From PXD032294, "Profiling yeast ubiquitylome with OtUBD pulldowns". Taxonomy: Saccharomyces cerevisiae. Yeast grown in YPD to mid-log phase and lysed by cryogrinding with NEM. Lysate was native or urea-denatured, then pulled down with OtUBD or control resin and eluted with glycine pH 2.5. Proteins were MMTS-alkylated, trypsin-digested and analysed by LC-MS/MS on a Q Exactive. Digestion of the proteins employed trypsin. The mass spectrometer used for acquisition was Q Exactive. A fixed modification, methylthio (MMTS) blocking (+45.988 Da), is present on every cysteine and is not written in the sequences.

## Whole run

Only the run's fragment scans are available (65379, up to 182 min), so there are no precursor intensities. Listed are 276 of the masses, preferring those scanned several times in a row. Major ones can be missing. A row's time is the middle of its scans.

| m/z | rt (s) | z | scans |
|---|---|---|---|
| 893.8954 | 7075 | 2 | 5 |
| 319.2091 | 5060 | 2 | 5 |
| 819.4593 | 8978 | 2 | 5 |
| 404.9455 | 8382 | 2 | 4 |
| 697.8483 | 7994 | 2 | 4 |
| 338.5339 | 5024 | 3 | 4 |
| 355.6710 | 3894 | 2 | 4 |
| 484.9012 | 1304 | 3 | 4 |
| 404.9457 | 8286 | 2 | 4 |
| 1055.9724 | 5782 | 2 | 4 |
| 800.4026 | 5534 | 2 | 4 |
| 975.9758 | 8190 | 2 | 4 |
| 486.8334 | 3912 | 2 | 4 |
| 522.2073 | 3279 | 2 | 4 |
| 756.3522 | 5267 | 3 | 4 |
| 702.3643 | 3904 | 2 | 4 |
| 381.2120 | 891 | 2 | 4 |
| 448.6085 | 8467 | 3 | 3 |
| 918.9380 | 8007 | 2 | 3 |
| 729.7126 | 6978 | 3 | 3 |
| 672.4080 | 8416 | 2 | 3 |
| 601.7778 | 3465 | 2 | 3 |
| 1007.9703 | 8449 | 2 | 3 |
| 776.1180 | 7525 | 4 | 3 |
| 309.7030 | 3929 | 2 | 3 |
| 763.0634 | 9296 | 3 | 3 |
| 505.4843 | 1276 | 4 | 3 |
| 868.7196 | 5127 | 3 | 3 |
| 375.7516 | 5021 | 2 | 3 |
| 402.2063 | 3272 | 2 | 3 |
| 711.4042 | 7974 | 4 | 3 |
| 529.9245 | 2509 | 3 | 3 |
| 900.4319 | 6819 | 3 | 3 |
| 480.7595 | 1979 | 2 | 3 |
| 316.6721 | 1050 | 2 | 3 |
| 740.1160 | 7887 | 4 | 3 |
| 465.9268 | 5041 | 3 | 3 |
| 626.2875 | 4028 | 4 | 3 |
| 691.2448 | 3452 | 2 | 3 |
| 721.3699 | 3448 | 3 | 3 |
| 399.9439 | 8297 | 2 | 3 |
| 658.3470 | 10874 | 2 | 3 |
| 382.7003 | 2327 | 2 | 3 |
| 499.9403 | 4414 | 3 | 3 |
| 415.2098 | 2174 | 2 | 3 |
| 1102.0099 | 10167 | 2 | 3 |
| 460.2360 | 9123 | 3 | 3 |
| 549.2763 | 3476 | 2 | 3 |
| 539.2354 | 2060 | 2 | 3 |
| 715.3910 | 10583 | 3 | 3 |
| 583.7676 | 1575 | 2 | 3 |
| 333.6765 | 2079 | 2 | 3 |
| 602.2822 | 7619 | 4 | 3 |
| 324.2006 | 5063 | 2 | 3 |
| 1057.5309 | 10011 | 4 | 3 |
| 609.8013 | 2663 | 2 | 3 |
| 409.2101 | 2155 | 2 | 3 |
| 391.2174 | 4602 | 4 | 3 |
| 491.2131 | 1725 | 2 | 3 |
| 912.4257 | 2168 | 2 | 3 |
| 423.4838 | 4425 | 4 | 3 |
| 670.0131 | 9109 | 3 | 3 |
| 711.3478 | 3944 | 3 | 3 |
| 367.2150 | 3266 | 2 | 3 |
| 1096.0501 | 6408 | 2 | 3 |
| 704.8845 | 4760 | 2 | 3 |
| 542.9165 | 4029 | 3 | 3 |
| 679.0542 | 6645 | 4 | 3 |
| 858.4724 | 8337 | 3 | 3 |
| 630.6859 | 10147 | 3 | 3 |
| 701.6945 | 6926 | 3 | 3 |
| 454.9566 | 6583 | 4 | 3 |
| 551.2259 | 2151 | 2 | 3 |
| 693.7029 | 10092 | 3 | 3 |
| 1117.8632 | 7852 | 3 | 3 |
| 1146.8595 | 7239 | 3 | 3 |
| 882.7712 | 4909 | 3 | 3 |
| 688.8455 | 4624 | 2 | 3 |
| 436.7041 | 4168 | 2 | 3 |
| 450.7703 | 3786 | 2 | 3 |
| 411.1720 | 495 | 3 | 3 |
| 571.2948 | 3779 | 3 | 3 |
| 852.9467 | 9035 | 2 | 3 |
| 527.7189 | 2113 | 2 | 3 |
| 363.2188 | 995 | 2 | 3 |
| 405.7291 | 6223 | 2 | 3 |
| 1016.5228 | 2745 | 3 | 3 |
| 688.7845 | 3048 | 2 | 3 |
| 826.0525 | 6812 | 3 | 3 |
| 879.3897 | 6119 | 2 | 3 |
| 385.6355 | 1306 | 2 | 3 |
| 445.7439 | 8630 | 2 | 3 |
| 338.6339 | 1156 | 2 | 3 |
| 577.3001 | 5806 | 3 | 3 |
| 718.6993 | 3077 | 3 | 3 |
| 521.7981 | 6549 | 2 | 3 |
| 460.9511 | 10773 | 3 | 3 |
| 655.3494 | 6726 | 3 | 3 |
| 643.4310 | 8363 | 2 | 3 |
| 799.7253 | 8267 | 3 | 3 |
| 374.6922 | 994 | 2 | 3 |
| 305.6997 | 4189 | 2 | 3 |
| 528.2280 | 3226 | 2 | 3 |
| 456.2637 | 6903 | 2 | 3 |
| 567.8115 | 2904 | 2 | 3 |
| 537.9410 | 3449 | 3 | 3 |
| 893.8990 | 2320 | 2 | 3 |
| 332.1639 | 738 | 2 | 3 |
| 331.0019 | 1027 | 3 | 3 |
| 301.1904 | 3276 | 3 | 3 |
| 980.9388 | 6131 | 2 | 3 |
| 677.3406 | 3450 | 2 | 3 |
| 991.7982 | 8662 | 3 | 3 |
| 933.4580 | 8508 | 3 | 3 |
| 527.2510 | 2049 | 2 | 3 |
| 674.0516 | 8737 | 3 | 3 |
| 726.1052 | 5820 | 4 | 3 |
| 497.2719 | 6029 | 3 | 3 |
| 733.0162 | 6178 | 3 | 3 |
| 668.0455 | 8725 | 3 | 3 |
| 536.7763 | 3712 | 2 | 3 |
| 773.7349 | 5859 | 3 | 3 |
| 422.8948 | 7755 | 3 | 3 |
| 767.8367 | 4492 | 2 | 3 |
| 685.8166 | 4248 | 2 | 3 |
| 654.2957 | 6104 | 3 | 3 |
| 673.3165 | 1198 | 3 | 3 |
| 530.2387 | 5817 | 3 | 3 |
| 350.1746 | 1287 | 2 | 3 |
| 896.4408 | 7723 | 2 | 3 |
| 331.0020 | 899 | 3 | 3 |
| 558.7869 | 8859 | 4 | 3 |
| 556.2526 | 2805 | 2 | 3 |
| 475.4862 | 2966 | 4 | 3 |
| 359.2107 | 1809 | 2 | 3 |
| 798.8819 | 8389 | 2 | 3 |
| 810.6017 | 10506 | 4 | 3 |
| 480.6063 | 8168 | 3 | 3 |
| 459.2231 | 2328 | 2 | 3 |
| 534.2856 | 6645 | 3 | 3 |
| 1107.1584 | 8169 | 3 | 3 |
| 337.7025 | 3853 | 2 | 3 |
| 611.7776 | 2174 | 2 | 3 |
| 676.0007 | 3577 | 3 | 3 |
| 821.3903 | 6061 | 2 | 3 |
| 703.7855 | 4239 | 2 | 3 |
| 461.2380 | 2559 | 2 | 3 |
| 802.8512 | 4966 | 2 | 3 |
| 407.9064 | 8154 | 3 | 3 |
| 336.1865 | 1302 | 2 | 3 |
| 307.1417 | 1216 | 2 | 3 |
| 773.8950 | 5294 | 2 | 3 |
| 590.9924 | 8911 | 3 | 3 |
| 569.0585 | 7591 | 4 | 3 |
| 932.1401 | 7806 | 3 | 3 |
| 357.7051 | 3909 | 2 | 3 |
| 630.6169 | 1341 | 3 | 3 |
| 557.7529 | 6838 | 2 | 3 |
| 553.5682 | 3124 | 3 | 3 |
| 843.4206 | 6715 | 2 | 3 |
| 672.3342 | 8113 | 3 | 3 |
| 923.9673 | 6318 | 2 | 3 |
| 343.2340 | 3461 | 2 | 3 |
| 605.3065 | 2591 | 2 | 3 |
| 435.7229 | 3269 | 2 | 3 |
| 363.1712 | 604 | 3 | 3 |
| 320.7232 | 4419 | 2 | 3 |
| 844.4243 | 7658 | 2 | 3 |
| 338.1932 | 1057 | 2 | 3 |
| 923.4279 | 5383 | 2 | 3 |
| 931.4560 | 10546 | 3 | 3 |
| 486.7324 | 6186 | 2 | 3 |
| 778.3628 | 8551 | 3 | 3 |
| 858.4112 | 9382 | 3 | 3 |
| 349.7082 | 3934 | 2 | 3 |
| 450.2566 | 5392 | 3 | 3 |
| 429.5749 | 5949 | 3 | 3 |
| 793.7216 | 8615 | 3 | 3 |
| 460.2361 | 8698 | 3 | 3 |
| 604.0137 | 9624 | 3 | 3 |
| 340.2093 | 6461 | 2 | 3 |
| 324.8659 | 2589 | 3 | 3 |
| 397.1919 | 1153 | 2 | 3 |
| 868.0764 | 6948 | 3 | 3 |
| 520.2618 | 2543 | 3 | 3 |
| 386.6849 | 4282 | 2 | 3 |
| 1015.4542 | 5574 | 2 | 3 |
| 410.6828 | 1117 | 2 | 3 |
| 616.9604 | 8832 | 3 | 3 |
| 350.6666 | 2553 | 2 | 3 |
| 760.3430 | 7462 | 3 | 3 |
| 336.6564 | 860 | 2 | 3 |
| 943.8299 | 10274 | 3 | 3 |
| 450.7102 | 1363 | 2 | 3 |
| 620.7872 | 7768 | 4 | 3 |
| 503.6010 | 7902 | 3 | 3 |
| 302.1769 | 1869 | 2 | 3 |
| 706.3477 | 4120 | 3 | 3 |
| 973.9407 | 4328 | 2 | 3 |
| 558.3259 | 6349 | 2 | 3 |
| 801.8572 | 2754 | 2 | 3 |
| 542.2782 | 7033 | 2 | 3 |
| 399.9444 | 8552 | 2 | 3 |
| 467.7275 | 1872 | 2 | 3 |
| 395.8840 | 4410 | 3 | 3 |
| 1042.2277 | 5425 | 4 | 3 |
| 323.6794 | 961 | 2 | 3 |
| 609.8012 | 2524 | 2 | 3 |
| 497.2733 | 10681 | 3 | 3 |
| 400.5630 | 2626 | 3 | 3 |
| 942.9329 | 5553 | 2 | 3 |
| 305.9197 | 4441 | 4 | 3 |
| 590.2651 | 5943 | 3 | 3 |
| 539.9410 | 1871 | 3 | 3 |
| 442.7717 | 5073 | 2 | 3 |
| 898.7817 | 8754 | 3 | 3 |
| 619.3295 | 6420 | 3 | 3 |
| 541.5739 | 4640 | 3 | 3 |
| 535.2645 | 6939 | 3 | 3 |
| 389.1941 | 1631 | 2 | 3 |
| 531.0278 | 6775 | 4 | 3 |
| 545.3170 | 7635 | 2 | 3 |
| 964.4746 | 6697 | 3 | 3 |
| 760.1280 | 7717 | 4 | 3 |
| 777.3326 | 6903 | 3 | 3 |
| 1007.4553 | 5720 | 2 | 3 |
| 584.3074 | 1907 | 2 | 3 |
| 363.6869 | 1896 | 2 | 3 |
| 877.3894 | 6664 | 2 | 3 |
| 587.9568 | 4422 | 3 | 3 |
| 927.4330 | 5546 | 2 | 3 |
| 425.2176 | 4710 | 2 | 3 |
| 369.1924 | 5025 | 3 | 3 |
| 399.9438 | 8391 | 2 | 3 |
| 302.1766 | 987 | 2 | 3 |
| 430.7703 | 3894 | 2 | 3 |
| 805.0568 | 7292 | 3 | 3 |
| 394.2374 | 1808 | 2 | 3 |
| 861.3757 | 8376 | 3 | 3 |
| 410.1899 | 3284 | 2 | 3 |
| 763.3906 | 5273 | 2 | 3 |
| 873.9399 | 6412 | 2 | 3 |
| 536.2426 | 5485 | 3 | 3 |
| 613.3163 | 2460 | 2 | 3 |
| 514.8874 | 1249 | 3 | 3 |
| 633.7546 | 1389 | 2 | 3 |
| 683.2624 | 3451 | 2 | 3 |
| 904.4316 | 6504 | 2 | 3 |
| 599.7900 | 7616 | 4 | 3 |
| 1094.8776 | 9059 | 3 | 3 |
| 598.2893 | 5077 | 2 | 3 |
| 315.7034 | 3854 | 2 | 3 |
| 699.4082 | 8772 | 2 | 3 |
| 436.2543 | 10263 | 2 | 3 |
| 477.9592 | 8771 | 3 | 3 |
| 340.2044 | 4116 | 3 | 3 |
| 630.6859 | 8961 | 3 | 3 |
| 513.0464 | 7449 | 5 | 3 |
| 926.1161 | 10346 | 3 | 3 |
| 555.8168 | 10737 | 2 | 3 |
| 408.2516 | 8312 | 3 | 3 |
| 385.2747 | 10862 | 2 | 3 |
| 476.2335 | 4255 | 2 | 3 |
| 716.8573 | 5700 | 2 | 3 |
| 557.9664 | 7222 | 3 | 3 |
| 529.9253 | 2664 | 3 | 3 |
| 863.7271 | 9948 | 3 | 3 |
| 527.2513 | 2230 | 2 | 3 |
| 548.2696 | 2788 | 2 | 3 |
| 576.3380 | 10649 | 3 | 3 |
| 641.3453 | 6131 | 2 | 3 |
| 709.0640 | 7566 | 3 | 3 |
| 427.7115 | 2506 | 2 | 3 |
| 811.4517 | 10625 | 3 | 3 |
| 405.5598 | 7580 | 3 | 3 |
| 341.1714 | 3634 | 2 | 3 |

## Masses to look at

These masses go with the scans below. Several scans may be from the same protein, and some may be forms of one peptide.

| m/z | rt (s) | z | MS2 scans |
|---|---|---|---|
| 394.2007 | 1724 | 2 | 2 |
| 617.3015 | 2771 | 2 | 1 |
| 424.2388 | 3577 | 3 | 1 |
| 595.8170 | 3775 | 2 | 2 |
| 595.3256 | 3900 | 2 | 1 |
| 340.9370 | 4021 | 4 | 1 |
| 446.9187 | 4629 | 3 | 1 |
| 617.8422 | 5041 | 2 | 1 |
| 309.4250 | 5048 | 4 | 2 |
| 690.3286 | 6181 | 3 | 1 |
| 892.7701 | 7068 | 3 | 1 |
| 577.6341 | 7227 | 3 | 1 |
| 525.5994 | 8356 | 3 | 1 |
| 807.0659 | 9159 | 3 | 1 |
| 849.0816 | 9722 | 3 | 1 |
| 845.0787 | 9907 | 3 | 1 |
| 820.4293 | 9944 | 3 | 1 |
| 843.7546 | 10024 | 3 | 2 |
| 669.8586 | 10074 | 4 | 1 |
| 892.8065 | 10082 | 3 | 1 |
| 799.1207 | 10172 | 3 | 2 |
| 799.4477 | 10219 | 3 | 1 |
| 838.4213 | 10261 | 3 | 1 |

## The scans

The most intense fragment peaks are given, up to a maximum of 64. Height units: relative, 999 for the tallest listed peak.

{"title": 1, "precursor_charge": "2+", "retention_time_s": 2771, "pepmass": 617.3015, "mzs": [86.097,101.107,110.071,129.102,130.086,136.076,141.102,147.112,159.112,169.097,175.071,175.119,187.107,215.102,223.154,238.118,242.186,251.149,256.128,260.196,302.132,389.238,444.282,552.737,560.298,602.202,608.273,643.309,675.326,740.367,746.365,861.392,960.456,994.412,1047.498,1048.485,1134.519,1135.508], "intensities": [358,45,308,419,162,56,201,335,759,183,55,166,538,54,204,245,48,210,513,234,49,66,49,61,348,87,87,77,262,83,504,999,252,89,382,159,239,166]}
Assignment: VSSVDAN[+0.9840]GNEIK, confident, 98%
Source protein: Transcription elongation factor SPT5 (SPT5, P27692)
Interpreted peaks: immonium L/I at 86.10, immonium K at 101.11, y1-H2O at 129.10, y1-NH3 at 130.09, y1 at 147.11, a2 at 159.11, b2-H2O at 169.10, int(SS) at 175.07, b2 at 187.11, int(VD) at 215.10, y2-H2O at 242.19, b3-H2O at 256.13, y2 at 260.20, int(SVD) at 302.13, y3 at 389.24, y5 at 560.30, y6 at 675.33, y7 at 746.37, y8 at 861.39, y9 at 960.46, y10 at 1047.50, y11 at 1134.52

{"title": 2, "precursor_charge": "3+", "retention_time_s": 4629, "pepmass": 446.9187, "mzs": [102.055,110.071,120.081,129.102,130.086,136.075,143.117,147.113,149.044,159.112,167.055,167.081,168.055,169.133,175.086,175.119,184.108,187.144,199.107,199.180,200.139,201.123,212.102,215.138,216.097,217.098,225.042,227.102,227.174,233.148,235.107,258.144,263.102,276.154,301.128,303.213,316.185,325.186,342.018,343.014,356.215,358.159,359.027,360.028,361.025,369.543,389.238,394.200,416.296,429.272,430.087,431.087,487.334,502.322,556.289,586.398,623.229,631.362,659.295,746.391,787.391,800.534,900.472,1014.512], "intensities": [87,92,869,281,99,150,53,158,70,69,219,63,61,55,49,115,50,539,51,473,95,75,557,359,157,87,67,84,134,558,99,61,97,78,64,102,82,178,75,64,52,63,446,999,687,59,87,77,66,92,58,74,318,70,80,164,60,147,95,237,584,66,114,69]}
Assignment: LLPNLPEEERK picked at isotope +1, confident, 99%
Source protein: SCF E3 ubiquitin ligase complex F-box protein GRR1 (GRR1, P24814)
Interpreted peaks: immonium E at 102.06, y1-H2O at 129.10, y1-NH3 at 130.09, y1 at 147.11, a2 at 199.18, b2 at 227.17, y2 at 303.21, y6 2+ at 394.20, y9 2+ at 556.29, y6 at 787.39, y7 at 900.47, y8 at 1014.51

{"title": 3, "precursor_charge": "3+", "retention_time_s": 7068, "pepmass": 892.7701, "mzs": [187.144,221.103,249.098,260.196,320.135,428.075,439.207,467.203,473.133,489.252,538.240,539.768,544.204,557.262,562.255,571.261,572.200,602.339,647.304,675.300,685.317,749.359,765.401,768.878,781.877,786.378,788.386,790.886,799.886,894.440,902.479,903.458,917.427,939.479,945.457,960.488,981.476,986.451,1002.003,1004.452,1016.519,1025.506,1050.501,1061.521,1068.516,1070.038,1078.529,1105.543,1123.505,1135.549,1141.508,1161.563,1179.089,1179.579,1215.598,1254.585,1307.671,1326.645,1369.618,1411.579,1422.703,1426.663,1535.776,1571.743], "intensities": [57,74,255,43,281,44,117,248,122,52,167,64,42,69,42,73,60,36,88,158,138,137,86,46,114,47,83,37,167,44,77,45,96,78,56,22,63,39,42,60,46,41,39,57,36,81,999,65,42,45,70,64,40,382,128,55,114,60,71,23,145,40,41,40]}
Assignment: [-17.0265]-QHAFAHIESHLDKTPSEYIQWR, confident, 99%
Source protein: Elongation factor 3A (YEF3, P16521) (or a close relative)
Interpreted peaks: a2 at 221.10, b2 at 249.10, b3 at 320.14, y6-NH3 2+ at 439.21, b4 at 467.20, y3 at 489.25, b5 at 538.24, y8 2+ at 539.77, b10-H2O 2+ at 562.26, b10 2+ at 571.26, y4 at 602.34, a6 at 647.30, b6 at 675.30, b12 2+ at 685.32, b13 2+ at 749.36, y5 at 765.40, b7 at 788.39, b14-H2O 2+ at 790.89, b14 2+ at 799.89, y6 at 894.44, b8 at 917.43, y7 at 981.48, b9-H2O at 986.45, b9 at 1004.45, y8-NH3 at 1061.52, y17 2+ at 1070.04, y8 at 1078.53, y18 2+ at 1105.54, b10-H2O at 1123.51, b10 at 1141.51, y9-H2O at 1161.56, y19 2+ at 1179.09, y9 at 1179.58, b11 at 1254.59, y10 at 1307.67, b12 at 1369.62, y11 at 1422.70, y12 at 1535.78

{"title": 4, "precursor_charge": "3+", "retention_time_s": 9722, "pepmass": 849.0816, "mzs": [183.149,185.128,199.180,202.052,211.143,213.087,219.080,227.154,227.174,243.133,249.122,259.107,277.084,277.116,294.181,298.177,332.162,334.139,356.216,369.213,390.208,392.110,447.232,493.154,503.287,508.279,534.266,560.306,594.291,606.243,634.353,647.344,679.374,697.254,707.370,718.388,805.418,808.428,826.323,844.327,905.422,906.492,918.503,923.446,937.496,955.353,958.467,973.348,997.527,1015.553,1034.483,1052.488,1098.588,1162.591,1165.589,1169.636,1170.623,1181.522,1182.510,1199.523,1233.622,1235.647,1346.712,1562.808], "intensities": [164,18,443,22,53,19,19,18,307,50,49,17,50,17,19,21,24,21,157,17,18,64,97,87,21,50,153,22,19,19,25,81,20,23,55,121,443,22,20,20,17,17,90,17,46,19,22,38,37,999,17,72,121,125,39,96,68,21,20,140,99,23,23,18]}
Assignment: LIEFGFTDEM[+15.9949]IAM[+15.9949]PISALSGGWK, confident, 99%
Source protein: Elongation factor 3A (YEF3, P16521)
Interpreted peaks: int(PI-CO) at 183.15, int(IA) at 185.13, a2 at 199.18, int(PI) at 211.14, int(AM[+15.9949]) at 219.08, b2 at 227.17, int(IE) at 243.13, int(FT) at 249.12, int(EF-H2O) at 259.11, int(EM[+15.9949]) at 277.08, int(EF) at 277.12, int(PIS) at 298.18, int(M[+15.9949]IA) at 332.16, int(EFG) at 334.14, b3 at 356.22, int(PISA) at 369.21, y3 at 390.21, int(DEM[+15.9949]) at 392.11, y4 at 447.23, int(TDEM[+15.9949]) at 493.15, b4 at 503.29, y10 2+ at 508.28, y5 at 534.27, b5 at 560.31, y6 at 647.34, a6 at 679.37, b6 at 707.37, y7 at 718.39, y8 at 805.42, b7 at 808.43, y9 at 918.50, b8 at 923.45, y10-H2O at 997.53, y10 at 1015.55, b9-H2O at 1034.48, b9 at 1052.49, y11-CH4SO at 1098.59, y11 at 1162.59, b10-H2O at 1181.52, b10 at 1199.52, y12 at 1233.62, y13 at 1346.71

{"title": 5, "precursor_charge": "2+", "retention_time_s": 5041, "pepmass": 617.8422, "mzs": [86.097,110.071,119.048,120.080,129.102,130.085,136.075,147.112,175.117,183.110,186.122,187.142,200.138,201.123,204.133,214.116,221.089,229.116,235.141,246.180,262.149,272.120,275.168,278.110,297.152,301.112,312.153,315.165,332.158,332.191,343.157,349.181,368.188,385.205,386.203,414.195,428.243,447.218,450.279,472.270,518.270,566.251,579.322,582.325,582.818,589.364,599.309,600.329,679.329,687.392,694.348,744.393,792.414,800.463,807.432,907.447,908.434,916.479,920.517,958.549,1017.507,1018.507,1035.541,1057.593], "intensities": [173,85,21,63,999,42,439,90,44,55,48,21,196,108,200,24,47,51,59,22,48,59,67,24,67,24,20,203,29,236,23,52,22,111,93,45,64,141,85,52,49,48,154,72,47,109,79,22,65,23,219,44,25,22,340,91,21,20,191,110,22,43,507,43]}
Assignment: AKDILDEFRK, confident, 99%
Source protein: Elongation factor 3A (YEF3, P16521)
Interpreted peaks: immonium L/I at 86.10, immonium F at 120.08, y1-H2O at 129.10, y1-NH3 at 130.09, y1 at 147.11, b2-NH3 at 183.11, b2 at 200.14, b3-H2O at 297.15, b3 at 315.17, b4 at 428.24, y3 at 450.28, y8 2+ at 518.27, y4 at 579.32, y9 2+ at 582.33, y5 at 694.35, y6 at 807.43, y7 at 920.52, y8-NH3 at 1018.51, y8 at 1035.54

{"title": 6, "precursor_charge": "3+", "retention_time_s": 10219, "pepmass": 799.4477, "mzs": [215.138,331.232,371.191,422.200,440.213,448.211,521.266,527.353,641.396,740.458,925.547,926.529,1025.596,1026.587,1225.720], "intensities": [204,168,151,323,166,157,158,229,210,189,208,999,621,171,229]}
Assignment: EIQSVASETLISIVN[+0.9840]AVNPVAIK, fairly confident, 85% or another sequence or form, doubtful, 15%
Source protein: Elongation factor 3A (YEF3, P16521)
Interpreted peaks: a2 at 215.14, y3 at 331.23, b3 at 371.19, b4-H2O at 440.21, y5 at 527.35, y6 at 641.40, y7 at 740.46, y9 at 926.53, y10 at 1025.60, y12 at 1225.72

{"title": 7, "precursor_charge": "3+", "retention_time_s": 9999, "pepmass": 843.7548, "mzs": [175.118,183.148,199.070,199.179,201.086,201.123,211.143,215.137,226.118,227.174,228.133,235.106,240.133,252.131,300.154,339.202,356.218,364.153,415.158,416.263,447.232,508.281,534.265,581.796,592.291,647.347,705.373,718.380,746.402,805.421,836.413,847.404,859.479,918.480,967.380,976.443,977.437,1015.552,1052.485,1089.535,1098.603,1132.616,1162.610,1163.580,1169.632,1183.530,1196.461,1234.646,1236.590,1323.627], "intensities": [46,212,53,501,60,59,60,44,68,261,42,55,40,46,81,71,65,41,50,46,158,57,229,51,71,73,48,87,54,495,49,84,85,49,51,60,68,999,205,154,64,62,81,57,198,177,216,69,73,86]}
Against scan 4, this peptide measures about 15.98 Da lighter. The peaks in common include scan 4's b9, y4, y5, y6, y7, y8, y10 and y10 2+. Moved by the same mass: scan 4's b10 to 1183.53.
Assignment: LIEFGFTDEMIAM[+15.9949]PISALSGGWK, confident, 99%
Source protein: Elongation factor 3A (YEF3, P16521)
Interpreted peaks: int(PI-CO) at 183.15, a2 at 199.18, int(IS) at 201.12, int(PI) at 211.14, b2 at 227.17, b3 at 356.22, y4 at 447.23, y10 2+ at 508.28, y5 at 534.27, y11 2+ at 581.80, y6 at 647.35, y7 at 718.38, y8 at 805.42, y10 at 1015.55, b9 at 1052.49, y12-CH4SO at 1169.63, b10 at 1183.53

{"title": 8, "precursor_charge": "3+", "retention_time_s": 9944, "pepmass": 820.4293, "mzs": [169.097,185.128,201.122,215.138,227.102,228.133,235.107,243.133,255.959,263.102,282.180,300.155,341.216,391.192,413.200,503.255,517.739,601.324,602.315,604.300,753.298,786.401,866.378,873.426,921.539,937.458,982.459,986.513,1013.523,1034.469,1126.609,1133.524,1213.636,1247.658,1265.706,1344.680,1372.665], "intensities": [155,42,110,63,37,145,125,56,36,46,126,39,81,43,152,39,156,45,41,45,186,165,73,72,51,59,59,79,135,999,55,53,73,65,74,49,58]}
Assignment: LSPSVEPYIVQLVPAICTNAGNK, fairly confident, 90%
Source protein: Elongation factor 3A (YEF3, P16521)
Interpreted peaks: int(PA) at 169.10, int(AI) at 185.13, b2 at 201.12, int(EP) at 227.10, int(VQ) at 228.13, int(PAI) at 282.18, int(IVQ) at 341.22, int(PSVE) at 413.20, y5 at 503.26, y10 2+ at 517.74, y6 at 604.30, y7 at 753.30, y8 at 866.38, b8 at 873.43, b9 at 986.51, y10 at 1034.47, y11 at 1133.52, b11 at 1213.64

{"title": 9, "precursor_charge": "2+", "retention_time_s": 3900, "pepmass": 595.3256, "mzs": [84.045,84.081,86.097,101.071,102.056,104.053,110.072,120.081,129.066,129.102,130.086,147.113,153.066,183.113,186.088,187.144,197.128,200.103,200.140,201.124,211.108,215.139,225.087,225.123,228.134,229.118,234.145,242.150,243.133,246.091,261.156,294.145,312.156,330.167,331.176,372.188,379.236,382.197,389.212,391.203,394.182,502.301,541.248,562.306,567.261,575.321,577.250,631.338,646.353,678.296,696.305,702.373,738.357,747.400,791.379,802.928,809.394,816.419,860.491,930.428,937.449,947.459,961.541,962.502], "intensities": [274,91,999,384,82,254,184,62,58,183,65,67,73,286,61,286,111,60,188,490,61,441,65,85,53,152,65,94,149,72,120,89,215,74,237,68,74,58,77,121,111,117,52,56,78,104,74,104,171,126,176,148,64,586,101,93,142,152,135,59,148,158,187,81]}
Assignment: EVTITANNLSK, confident, 99%
Source protein: Transcription elongation factor SPT5 (SPT5, P27692)
Interpreted peaks: immonium E-H2O at 84.05, immonium K-NH3 at 84.08, immonium L/I at 86.10, a1 at 102.06, y1-H2O at 129.10, y1-NH3 at 130.09, y1 at 147.11, a2 at 201.12, b2-H2O at 211.11, b2 at 229.12, y2 at 234.15, b3-H2O at 312.16, b3 at 330.17, y5 at 575.32, y6 at 646.35, y7 at 747.40, y8 at 860.49, y9 at 961.54

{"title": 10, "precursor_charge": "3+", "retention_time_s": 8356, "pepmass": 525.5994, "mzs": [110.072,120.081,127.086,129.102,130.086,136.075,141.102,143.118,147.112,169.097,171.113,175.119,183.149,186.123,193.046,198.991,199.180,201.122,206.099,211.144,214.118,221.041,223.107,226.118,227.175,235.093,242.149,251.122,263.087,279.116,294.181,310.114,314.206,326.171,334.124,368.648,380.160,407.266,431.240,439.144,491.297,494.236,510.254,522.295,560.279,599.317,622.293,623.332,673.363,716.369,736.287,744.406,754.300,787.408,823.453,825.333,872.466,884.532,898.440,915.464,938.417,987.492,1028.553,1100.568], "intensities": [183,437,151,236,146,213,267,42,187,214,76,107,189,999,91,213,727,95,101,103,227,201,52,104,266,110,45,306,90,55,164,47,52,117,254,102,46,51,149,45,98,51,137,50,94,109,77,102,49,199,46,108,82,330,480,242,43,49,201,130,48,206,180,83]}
Assignment: NVACIIQAGHDIFK, confident, 99%
Source protein: Transcription elongation factor SPT5 (SPT5, P27692)
Interpreted peaks: immonium H at 110.07, immonium F at 120.08, y1-H2O at 129.10, y1-NH3 at 130.09, y1 at 147.11, a2 at 186.12, b2 at 214.12, y2 at 294.18, int(GHD) at 310.11, int(ACI) at 334.12, y3 at 407.27, y4 at 522.30, y6 at 716.37, y7 at 787.41, y8 at 915.46, y9 at 1028.55

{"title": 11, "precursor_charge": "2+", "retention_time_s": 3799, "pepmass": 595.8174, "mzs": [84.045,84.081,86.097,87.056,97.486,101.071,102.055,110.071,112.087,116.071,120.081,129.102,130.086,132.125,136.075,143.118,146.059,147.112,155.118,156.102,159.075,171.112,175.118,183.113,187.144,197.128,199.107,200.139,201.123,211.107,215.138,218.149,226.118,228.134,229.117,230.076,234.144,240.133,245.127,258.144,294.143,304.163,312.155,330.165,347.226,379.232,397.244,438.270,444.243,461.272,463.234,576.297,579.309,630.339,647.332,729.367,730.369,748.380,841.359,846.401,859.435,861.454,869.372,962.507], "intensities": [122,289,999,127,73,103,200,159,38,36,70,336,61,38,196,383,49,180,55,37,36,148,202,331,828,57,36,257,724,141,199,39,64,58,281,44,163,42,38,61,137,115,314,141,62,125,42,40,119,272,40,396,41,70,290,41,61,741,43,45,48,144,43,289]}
Compared with scan 9, the neutral mass is about 0.98 Da heavier. The peaks in common include that scan's b2, b3, y1 and y2. Shifted by that mass: that scan's y5 to 576.30, y6 to 647.33, y7 to 748.38, y9 to 962.51.
Assignment: EVTITAN[+0.9840]NLSK, fairly confident, 85% or EVTITANN[+0.9840]LSK, doubtful, 10%
Source protein: Transcription elongation factor SPT5 (SPT5, P27692)
Interpreted peaks (first sequence): immonium E-H2O at 84.05, immonium K-NH3 at 84.08, immonium L/I at 86.10, immonium N at 87.06, a1 at 102.06, y1-H2O at 129.10, y1-NH3 at 130.09, y1 at 147.11, int(TI-CO) at 187.14, int(TI-H2O) at 197.13, int(NL-CO) at 200.14, a2 at 201.12, b2-H2O at 211.11, int(TI) at 215.14, int(NL) at 228.13, b2 at 229.12, int(N[+0.9840]N) at 230.08, y2 at 234.14, b3-H2O at 312.16, b3 at 330.17, y3 at 347.23, y4-NH3 at 444.24, y4 at 461.27, y5 at 576.30, y6 at 647.33, b7 at 730.37, y7 at 748.38, y8 at 861.45, y9 at 962.51

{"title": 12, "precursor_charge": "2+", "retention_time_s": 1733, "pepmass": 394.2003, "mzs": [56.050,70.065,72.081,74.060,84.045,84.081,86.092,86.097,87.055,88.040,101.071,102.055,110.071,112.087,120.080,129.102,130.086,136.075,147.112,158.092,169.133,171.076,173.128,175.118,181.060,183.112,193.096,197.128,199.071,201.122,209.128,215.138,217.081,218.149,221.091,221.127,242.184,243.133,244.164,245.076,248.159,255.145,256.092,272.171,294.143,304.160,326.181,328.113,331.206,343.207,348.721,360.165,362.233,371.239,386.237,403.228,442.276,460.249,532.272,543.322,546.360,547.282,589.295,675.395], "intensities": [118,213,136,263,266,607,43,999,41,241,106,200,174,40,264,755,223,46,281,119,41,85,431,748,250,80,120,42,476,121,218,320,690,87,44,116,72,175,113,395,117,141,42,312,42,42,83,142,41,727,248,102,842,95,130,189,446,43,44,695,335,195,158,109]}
Assignment: DETVAPR, confident, 99%
Source protein: Elongation factor 3A (YEF3, P16521)
Interpreted peaks: immonium P at 70.07, immonium V at 72.08, immonium T at 74.06, immonium E-H2O at 84.05, a1 at 88.04, immonium E at 102.06, immonium R-NH3 at 112.09, y1-NH3 at 158.09, y1 at 175.12, a2 at 217.08, b2 at 245.08, y2-NH3 at 255.15, y2 at 272.17, y3-NH3 at 326.18, b3-H2O at 328.11, y3 at 343.21, y4 at 442.28, y5 at 543.32

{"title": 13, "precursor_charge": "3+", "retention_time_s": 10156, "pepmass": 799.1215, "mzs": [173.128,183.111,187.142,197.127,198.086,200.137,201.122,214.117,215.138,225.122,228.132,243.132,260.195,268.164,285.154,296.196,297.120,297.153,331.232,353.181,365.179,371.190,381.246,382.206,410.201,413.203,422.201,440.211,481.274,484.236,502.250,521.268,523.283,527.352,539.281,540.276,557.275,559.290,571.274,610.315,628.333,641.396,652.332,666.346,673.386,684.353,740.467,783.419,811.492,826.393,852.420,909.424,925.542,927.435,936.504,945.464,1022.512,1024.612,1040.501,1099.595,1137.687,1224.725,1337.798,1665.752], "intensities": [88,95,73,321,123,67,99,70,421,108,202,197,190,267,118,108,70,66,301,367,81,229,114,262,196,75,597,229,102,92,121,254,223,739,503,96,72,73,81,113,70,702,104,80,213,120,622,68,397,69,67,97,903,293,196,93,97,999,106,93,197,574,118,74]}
Compared with scan 6, this peptide measures about 0.98 Da lighter. Shared peaks include that scan's b3, y3, y5, y6 and y7. Shifted by that mass: scan 6's y9 to 925.54, y10 to 1024.61, y12 to 1224.73.
Assignment: EIQSVASETLISIVNAVNPVAIK, confident, 99%
Source protein: Elongation factor 3A (YEF3, P16521)
Interpreted peaks: int(IS-CO) at 173.13, int(IS-H2O) at 183.11, int(PV) at 197.13, int(IS) at 201.12, int(VN) at 214.12, a2 at 215.14, b2-H2O at 225.12, b2 at 243.13, y2 at 260.20, int(PVA) at 268.16, int(VNA) at 285.15, y3 at 331.23, b3-H2O at 353.18, b3 at 371.19, int(PVAI) at 381.25, int(AVNP) at 382.21, b4-H2O at 440.21, y5 at 527.35, b5-H2O at 539.28, b6-H2O at 610.32, b6 at 628.33, y6 at 641.40, y7 at 740.47, y8 at 811.49, b8-H2O at 826.39, y9 at 925.54, b9-H2O at 927.44, y10 at 1024.61, y11 at 1137.69, y12 at 1224.73, y13 at 1337.80

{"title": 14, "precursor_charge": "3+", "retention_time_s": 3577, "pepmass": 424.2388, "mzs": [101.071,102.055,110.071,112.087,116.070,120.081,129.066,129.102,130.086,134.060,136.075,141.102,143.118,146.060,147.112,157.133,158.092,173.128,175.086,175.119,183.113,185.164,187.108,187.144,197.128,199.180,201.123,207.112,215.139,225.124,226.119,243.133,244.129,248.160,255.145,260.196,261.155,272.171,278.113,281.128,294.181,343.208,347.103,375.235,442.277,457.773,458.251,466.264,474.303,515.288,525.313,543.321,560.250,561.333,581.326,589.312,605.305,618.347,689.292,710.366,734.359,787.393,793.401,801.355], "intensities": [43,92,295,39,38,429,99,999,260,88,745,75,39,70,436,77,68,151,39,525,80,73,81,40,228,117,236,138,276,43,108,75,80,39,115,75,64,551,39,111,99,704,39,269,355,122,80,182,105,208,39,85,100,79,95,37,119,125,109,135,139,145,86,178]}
Relative to scan 12, this peptide measures about 483.31 Da heavier. Recurring here: that scan's y1, y2, y3, y4 and y5.
Assignment: ELLKDETVAPR, confident, 99%
Source protein: Elongation factor 3A (YEF3, P16521)
Interpreted peaks: a1 at 102.06, immonium R-NH3 at 112.09, y1-NH3 at 158.09, y1 at 175.12, a2 at 215.14, b2-H2O at 225.12, b2 at 243.13, y2-NH3 at 255.15, y2 at 272.17, y3 at 343.21, y4 at 442.28, y8 2+ at 458.25, y5-H2O at 525.31, y5 at 543.32, b5-H2O at 581.33, b6-H2O at 710.37, y7 at 787.39

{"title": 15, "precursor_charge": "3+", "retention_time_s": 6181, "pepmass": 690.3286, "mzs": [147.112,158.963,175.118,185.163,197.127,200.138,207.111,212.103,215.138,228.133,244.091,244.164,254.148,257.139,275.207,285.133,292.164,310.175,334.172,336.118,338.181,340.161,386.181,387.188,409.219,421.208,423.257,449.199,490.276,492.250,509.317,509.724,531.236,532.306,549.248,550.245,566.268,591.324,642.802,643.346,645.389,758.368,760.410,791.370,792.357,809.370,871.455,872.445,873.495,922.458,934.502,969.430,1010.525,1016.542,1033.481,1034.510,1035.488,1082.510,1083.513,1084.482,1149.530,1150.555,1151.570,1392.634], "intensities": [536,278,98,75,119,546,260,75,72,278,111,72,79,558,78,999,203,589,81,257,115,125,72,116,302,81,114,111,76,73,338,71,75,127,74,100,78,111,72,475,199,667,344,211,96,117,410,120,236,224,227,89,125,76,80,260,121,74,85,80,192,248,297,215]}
Assignment: HFTYKNEDYIDGYLYK, confident, 99%
Source protein: Transcription elongation factor SPT5 (SPT5, P27692)
Interpreted peaks: y1 at 147.11, int(NE) at 244.09, a2 at 257.14, b2 at 285.13, y2-H2O at 292.16, y2 at 310.18, int(GYL) at 334.17, int(DGY) at 336.12, b3 at 386.18, b6-H2O 2+ at 387.19, y3 at 423.26, int(YIDG) at 449.20, b8-NH3 2+ at 509.72, b4-H2O at 531.24, b4 at 549.25, y9-H2O 2+ at 566.27, y5 at 643.35, y6 at 758.37, b6 at 791.37, y7 at 871.46, y8 at 1034.51, y9 at 1149.53, y11 at 1392.63

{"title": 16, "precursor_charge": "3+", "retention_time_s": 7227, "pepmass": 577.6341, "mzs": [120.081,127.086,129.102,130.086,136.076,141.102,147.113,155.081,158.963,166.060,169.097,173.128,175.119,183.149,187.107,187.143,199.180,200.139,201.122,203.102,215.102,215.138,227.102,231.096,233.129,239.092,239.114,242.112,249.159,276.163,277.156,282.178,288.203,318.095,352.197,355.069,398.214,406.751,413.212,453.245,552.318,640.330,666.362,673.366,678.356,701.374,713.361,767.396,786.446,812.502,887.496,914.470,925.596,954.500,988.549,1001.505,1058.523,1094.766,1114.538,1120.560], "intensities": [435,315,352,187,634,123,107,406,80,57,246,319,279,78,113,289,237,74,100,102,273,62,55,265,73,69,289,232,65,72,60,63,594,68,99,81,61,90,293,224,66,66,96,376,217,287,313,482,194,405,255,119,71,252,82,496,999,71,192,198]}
Assignment: THITPYMTIFLHEK, confident, 99%
Source protein: Elongation factor 3A (YEF3, P16521)
Interpreted peaks: immonium F at 120.08, y1-H2O at 129.10, y1-NH3 at 130.09, immonium Y at 136.08, y1 at 147.11, b2 at 239.11, b3 at 352.20, y3 at 413.21, b4 at 453.25, y5 at 673.37, b6 at 713.36, y6 at 786.45, y7 at 887.50, y8-NH3 at 1001.51, b9 at 1058.52

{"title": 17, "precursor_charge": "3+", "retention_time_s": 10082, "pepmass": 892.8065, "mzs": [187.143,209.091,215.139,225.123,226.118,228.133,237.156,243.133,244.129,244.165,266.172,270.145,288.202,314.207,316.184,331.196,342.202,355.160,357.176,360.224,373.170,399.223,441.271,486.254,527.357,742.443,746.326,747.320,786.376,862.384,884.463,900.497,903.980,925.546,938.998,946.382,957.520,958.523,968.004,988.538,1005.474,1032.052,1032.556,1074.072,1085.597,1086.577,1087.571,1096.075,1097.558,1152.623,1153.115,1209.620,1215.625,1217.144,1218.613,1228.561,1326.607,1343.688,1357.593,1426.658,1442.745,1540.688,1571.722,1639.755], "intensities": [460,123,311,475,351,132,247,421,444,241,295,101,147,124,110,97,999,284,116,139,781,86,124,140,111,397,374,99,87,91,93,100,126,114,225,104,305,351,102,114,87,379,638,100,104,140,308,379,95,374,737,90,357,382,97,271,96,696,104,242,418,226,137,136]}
Assignment: DKEIQSVASETLISIVNAVNPVAIK, carrying a calcium ion in place of two protons (+37.947 Da) at an undetermined site, tentative, 40% or another sequence or form, tentative, 60%
Source protein: Elongation factor 3A (YEF3, P16521), if the peptide is right
Interpreted peaks: b2-H2O at 226.12, b2 at 244.13, y3-NH3 at 314.21, b3-H2O at 355.16, b3 at 373.17, b4 at 486.25, y5 at 527.36, y9 at 925.55, y18 2+ at 939.00, y19 2+ at 988.54, y20 2+ at 1032.05, y20 2+ isotope at 1032.56, y21-NH3 2+ at 1087.57, y21 2+ at 1096.08, y22 2+ at 1152.62, y22 2+ isotope at 1153.12, y23 2+ at 1217.14

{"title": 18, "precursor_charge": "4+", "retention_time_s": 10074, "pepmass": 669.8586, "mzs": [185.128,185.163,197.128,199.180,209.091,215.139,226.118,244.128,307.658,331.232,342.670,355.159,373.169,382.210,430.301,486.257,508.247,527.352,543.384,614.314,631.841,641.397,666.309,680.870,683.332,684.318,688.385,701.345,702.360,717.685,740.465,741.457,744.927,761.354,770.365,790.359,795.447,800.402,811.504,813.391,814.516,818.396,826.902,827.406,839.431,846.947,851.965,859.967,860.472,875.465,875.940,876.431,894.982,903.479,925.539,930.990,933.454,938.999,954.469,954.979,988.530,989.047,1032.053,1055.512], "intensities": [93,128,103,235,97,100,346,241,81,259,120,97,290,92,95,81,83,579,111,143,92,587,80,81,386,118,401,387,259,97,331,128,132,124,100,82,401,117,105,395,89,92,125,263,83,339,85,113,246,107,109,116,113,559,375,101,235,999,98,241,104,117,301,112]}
Assignment: no reliable match

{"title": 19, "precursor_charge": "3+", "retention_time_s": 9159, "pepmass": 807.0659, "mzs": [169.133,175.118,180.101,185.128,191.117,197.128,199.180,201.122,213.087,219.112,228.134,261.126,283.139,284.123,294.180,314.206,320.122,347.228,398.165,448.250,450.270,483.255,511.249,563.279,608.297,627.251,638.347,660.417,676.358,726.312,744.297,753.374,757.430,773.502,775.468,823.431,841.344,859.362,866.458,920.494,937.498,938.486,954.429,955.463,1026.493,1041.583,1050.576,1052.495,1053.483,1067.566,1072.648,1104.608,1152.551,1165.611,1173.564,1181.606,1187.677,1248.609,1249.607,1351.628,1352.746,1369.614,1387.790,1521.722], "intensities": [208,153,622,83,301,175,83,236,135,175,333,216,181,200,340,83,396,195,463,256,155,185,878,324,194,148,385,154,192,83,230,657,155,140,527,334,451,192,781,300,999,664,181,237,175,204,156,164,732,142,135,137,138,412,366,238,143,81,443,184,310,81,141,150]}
Assignment: no reliable match

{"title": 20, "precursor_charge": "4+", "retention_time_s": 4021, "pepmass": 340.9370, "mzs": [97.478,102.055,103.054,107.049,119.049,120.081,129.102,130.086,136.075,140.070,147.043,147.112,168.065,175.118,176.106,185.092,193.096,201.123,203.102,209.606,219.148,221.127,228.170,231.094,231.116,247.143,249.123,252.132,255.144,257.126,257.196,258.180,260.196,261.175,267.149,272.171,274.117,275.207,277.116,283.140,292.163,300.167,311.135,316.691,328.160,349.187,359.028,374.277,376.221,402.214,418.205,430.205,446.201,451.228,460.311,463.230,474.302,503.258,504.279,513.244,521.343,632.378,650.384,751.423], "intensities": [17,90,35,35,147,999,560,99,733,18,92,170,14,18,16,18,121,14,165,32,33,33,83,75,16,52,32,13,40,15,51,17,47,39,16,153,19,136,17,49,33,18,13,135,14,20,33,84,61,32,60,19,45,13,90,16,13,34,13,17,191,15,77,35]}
Assignment: YKGNFTEFVKK, confident, 99%
Source protein: Elongation factor 3A (YEF3, P16521)
Interpreted peaks: immonium E at 102.06, immonium F at 120.08, y1-H2O at 129.10, y1-NH3 at 130.09, immonium Y at 136.08, y1 at 147.11, int(FV-CO) at 219.15, int(FT-CO) at 221.13, int(VK) at 228.17, int(FV) at 247.14, int(FT) at 249.12, y2-H2O at 257.20, y2-NH3 at 258.18, y4 2+ at 261.18, y2 at 275.21, int(EF) at 277.12, b2 at 292.16, y7 3+ at 300.17, y5-H2O 2+ at 316.69, b3 at 349.19, y3 at 374.28, y6 2+ at 376.22, b4-NH3 at 446.20, b4 at 463.23, int(EFVK) at 504.28, y4 at 521.34, y5-H2O at 632.38, y5 at 650.38, y6 at 751.42

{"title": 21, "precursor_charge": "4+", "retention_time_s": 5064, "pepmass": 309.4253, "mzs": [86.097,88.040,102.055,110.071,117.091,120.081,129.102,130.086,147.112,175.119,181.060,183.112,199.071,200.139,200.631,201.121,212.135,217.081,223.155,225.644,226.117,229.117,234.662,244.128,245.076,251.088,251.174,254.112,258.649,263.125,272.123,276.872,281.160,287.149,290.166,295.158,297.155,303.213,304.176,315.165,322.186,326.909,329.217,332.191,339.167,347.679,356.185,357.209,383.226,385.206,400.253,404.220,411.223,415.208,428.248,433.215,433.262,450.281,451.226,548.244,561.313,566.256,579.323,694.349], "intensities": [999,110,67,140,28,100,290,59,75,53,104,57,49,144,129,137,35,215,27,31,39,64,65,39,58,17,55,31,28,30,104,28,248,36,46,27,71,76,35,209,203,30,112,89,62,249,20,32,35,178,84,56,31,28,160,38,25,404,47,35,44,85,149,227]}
The same neutral mass as scan 5, in a different charge state and at about the same time. Shared peaks include scan 5's b2, b3, b4, y1, y3, y4 and y5.
Assignment: AKDILDEFRK, confident, 99%
Source protein: Elongation factor 3A (YEF3, P16521)
Interpreted peaks: immonium L/I at 86.10, immonium D at 88.04, immonium E at 102.06, immonium F at 120.08, y1-H2O at 129.10, y1-NH3 at 130.09, y1 at 147.11, b2-NH3 at 183.11, b2 at 200.14, int(DI-CO) at 201.12, int(DE-CO) at 217.08, y3 2+ at 225.64, int(DI) at 229.12, int(KD) at 244.13, int(DE) at 245.08, y4-H2O 2+ at 281.16, y4 2+ at 290.17, b3-H2O at 297.16, y2 at 303.21, int(FR) at 304.18, b3 at 315.17, y5-NH3 2+ at 339.17, y5 2+ at 347.68, int(KDI) at 357.21, a4 at 400.25, y6 2+ at 404.22, b4-NH3 at 411.22, int(EFR-H2O) at 415.21, b4 at 428.25, int(EFR) at 433.22, y3 at 450.28, int(DEFR) at 548.24, y4-H2O at 561.31, y4 at 579.32, y5 at 694.35

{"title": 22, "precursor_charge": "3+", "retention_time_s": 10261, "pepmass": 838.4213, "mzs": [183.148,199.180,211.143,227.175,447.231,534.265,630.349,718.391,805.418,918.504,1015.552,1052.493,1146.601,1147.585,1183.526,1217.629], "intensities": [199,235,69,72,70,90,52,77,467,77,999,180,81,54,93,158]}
Compared with scan 7, this peptide measures about 16.00 Da lighter. Shared peaks include scan 7's b2, b9, b10, y4, y5, y7, y8 and y10.
Assignment: LIEFGFTDEMIAMPISALSGGWK, confident, 99%
Source protein: Elongation factor 3A (YEF3, P16521)
Interpreted peaks: int(PI-CO) at 183.15, a2 at 199.18, int(PI) at 211.14, b2 at 227.18, y4 at 447.23, y5 at 534.27, y7 at 718.39, y8 at 805.42, y9 at 918.50, y10 at 1015.55, b9 at 1052.49, y11 at 1146.60, b10 at 1183.53, y12 at 1217.63

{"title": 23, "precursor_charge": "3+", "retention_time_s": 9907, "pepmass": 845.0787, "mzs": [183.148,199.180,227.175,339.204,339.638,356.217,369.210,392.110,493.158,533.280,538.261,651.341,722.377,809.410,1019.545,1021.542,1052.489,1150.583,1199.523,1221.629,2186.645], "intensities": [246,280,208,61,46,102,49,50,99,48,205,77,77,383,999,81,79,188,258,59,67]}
Against scan 7, this peptide measures about 3.97 Da heavier. The peaks in common include that scan's b2, b3 and b9. Moved by the same mass: scan 7's y8 to 809.41, y10 to 1019.55.
Assignment: LIEFGFTDEM[+15.9949]IAMPISALSGGW[+3.9949]K, fairly confident, 85% or another sequence or form, doubtful, 15%
Source protein: Elongation factor 3A (YEF3, P16521)
Interpreted peaks: a2 at 199.18, b2 at 227.18, b3 at 356.22, int(PISA) at 369.21, int(DEM[+15.9949]) at 392.11, int(TDEM[+15.9949]) at 493.16, y5 at 538.26, y6 at 651.34, y7 at 722.38, y8 at 809.41, y10 at 1019.55, b9 at 1052.49, y11 at 1150.58, b10 at 1199.52, y12 at 1221.63

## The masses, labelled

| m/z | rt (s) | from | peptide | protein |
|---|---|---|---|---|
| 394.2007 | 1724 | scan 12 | DETVAPR | YEF3 |
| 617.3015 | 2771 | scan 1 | VSSVDAN[+0.9840]GNEIK | SPT5 |
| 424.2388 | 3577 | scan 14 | ELLKDETVAPR | YEF3 |
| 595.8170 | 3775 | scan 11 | EVTITAN[+0.9840]NLSK (site uncertain) | SPT5 |
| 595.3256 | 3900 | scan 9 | EVTITANNLSK | SPT5 |
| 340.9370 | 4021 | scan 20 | YKGNFTEFVKK | YEF3 |
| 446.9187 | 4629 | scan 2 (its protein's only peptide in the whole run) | LLPNLPEEERK picked at isotope +1 | GRR1 (rests on one peptide) |
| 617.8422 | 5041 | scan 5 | AKDILDEFRK | YEF3 |
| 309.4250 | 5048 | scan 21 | AKDILDEFRK | YEF3 |
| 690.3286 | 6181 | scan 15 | HFTYKNEDYIDGYLYK | SPT5 |
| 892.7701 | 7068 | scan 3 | [-17.0265]-QHAFAHIESHLDKTPSEYIQWR | YEF3 (or a close relative) |
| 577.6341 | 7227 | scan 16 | THITPYMTIFLHEK | YEF3 |
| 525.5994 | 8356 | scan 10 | NVACIIQAGHDIFK | SPT5 |
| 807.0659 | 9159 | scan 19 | not assigned | - |
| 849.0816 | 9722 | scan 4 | LIEFGFTDEM[+15.9949]IAM[+15.9949]PISALSGGWK | YEF3 |
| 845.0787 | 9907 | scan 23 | LIEFGFTDEM[+15.9949]IAMPISALSGGW[+3.9949]K | YEF3 |
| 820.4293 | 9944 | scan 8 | LSPSVEPYIVQLVPAICTNAGNK | YEF3 |
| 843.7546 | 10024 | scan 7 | LIEFGFTDEMIAM[+15.9949]PISALSGGWK | YEF3 |
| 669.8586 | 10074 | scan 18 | not assigned | - |
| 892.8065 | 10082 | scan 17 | DKEIQSVASETLISIVNAVNPVAIK with a calcium ion in place of two protons (+37.947 Da) (unlocalised) (only a guess) | YEF3, if the peptide is right |
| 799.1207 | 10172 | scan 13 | EIQSVASETLISIVNAVNPVAIK | YEF3 |
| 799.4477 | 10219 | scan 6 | EIQSVASETLISIVN[+0.9840]AVNPVAIK | YEF3 |
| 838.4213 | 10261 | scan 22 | LIEFGFTDEMIAMPISALSGGWK | YEF3 |

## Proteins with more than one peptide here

- Scans 1, 9, 10, 11 and 15: 4 peptides of Transcription elongation factor SPT5 (SPT5, P27692). These scans cover residues 471-486, 622-632, 655-668 and 695-706 of its 1063 residues.
- Scans 3, 4, 5, 6, 7, 8, 12, 13, 14, 16, 20, 21, 22 and 23: 9 peptides of Elongation factor 3A (YEF3, P16521). These scans cover residues 80-102, 105-127, 347-357, 385-398, 400-409, 527-549, 621-631 and 738-759 of its 1044 residues. 1 of the peptides could also come from a close relative. Scan 17 may belong here too.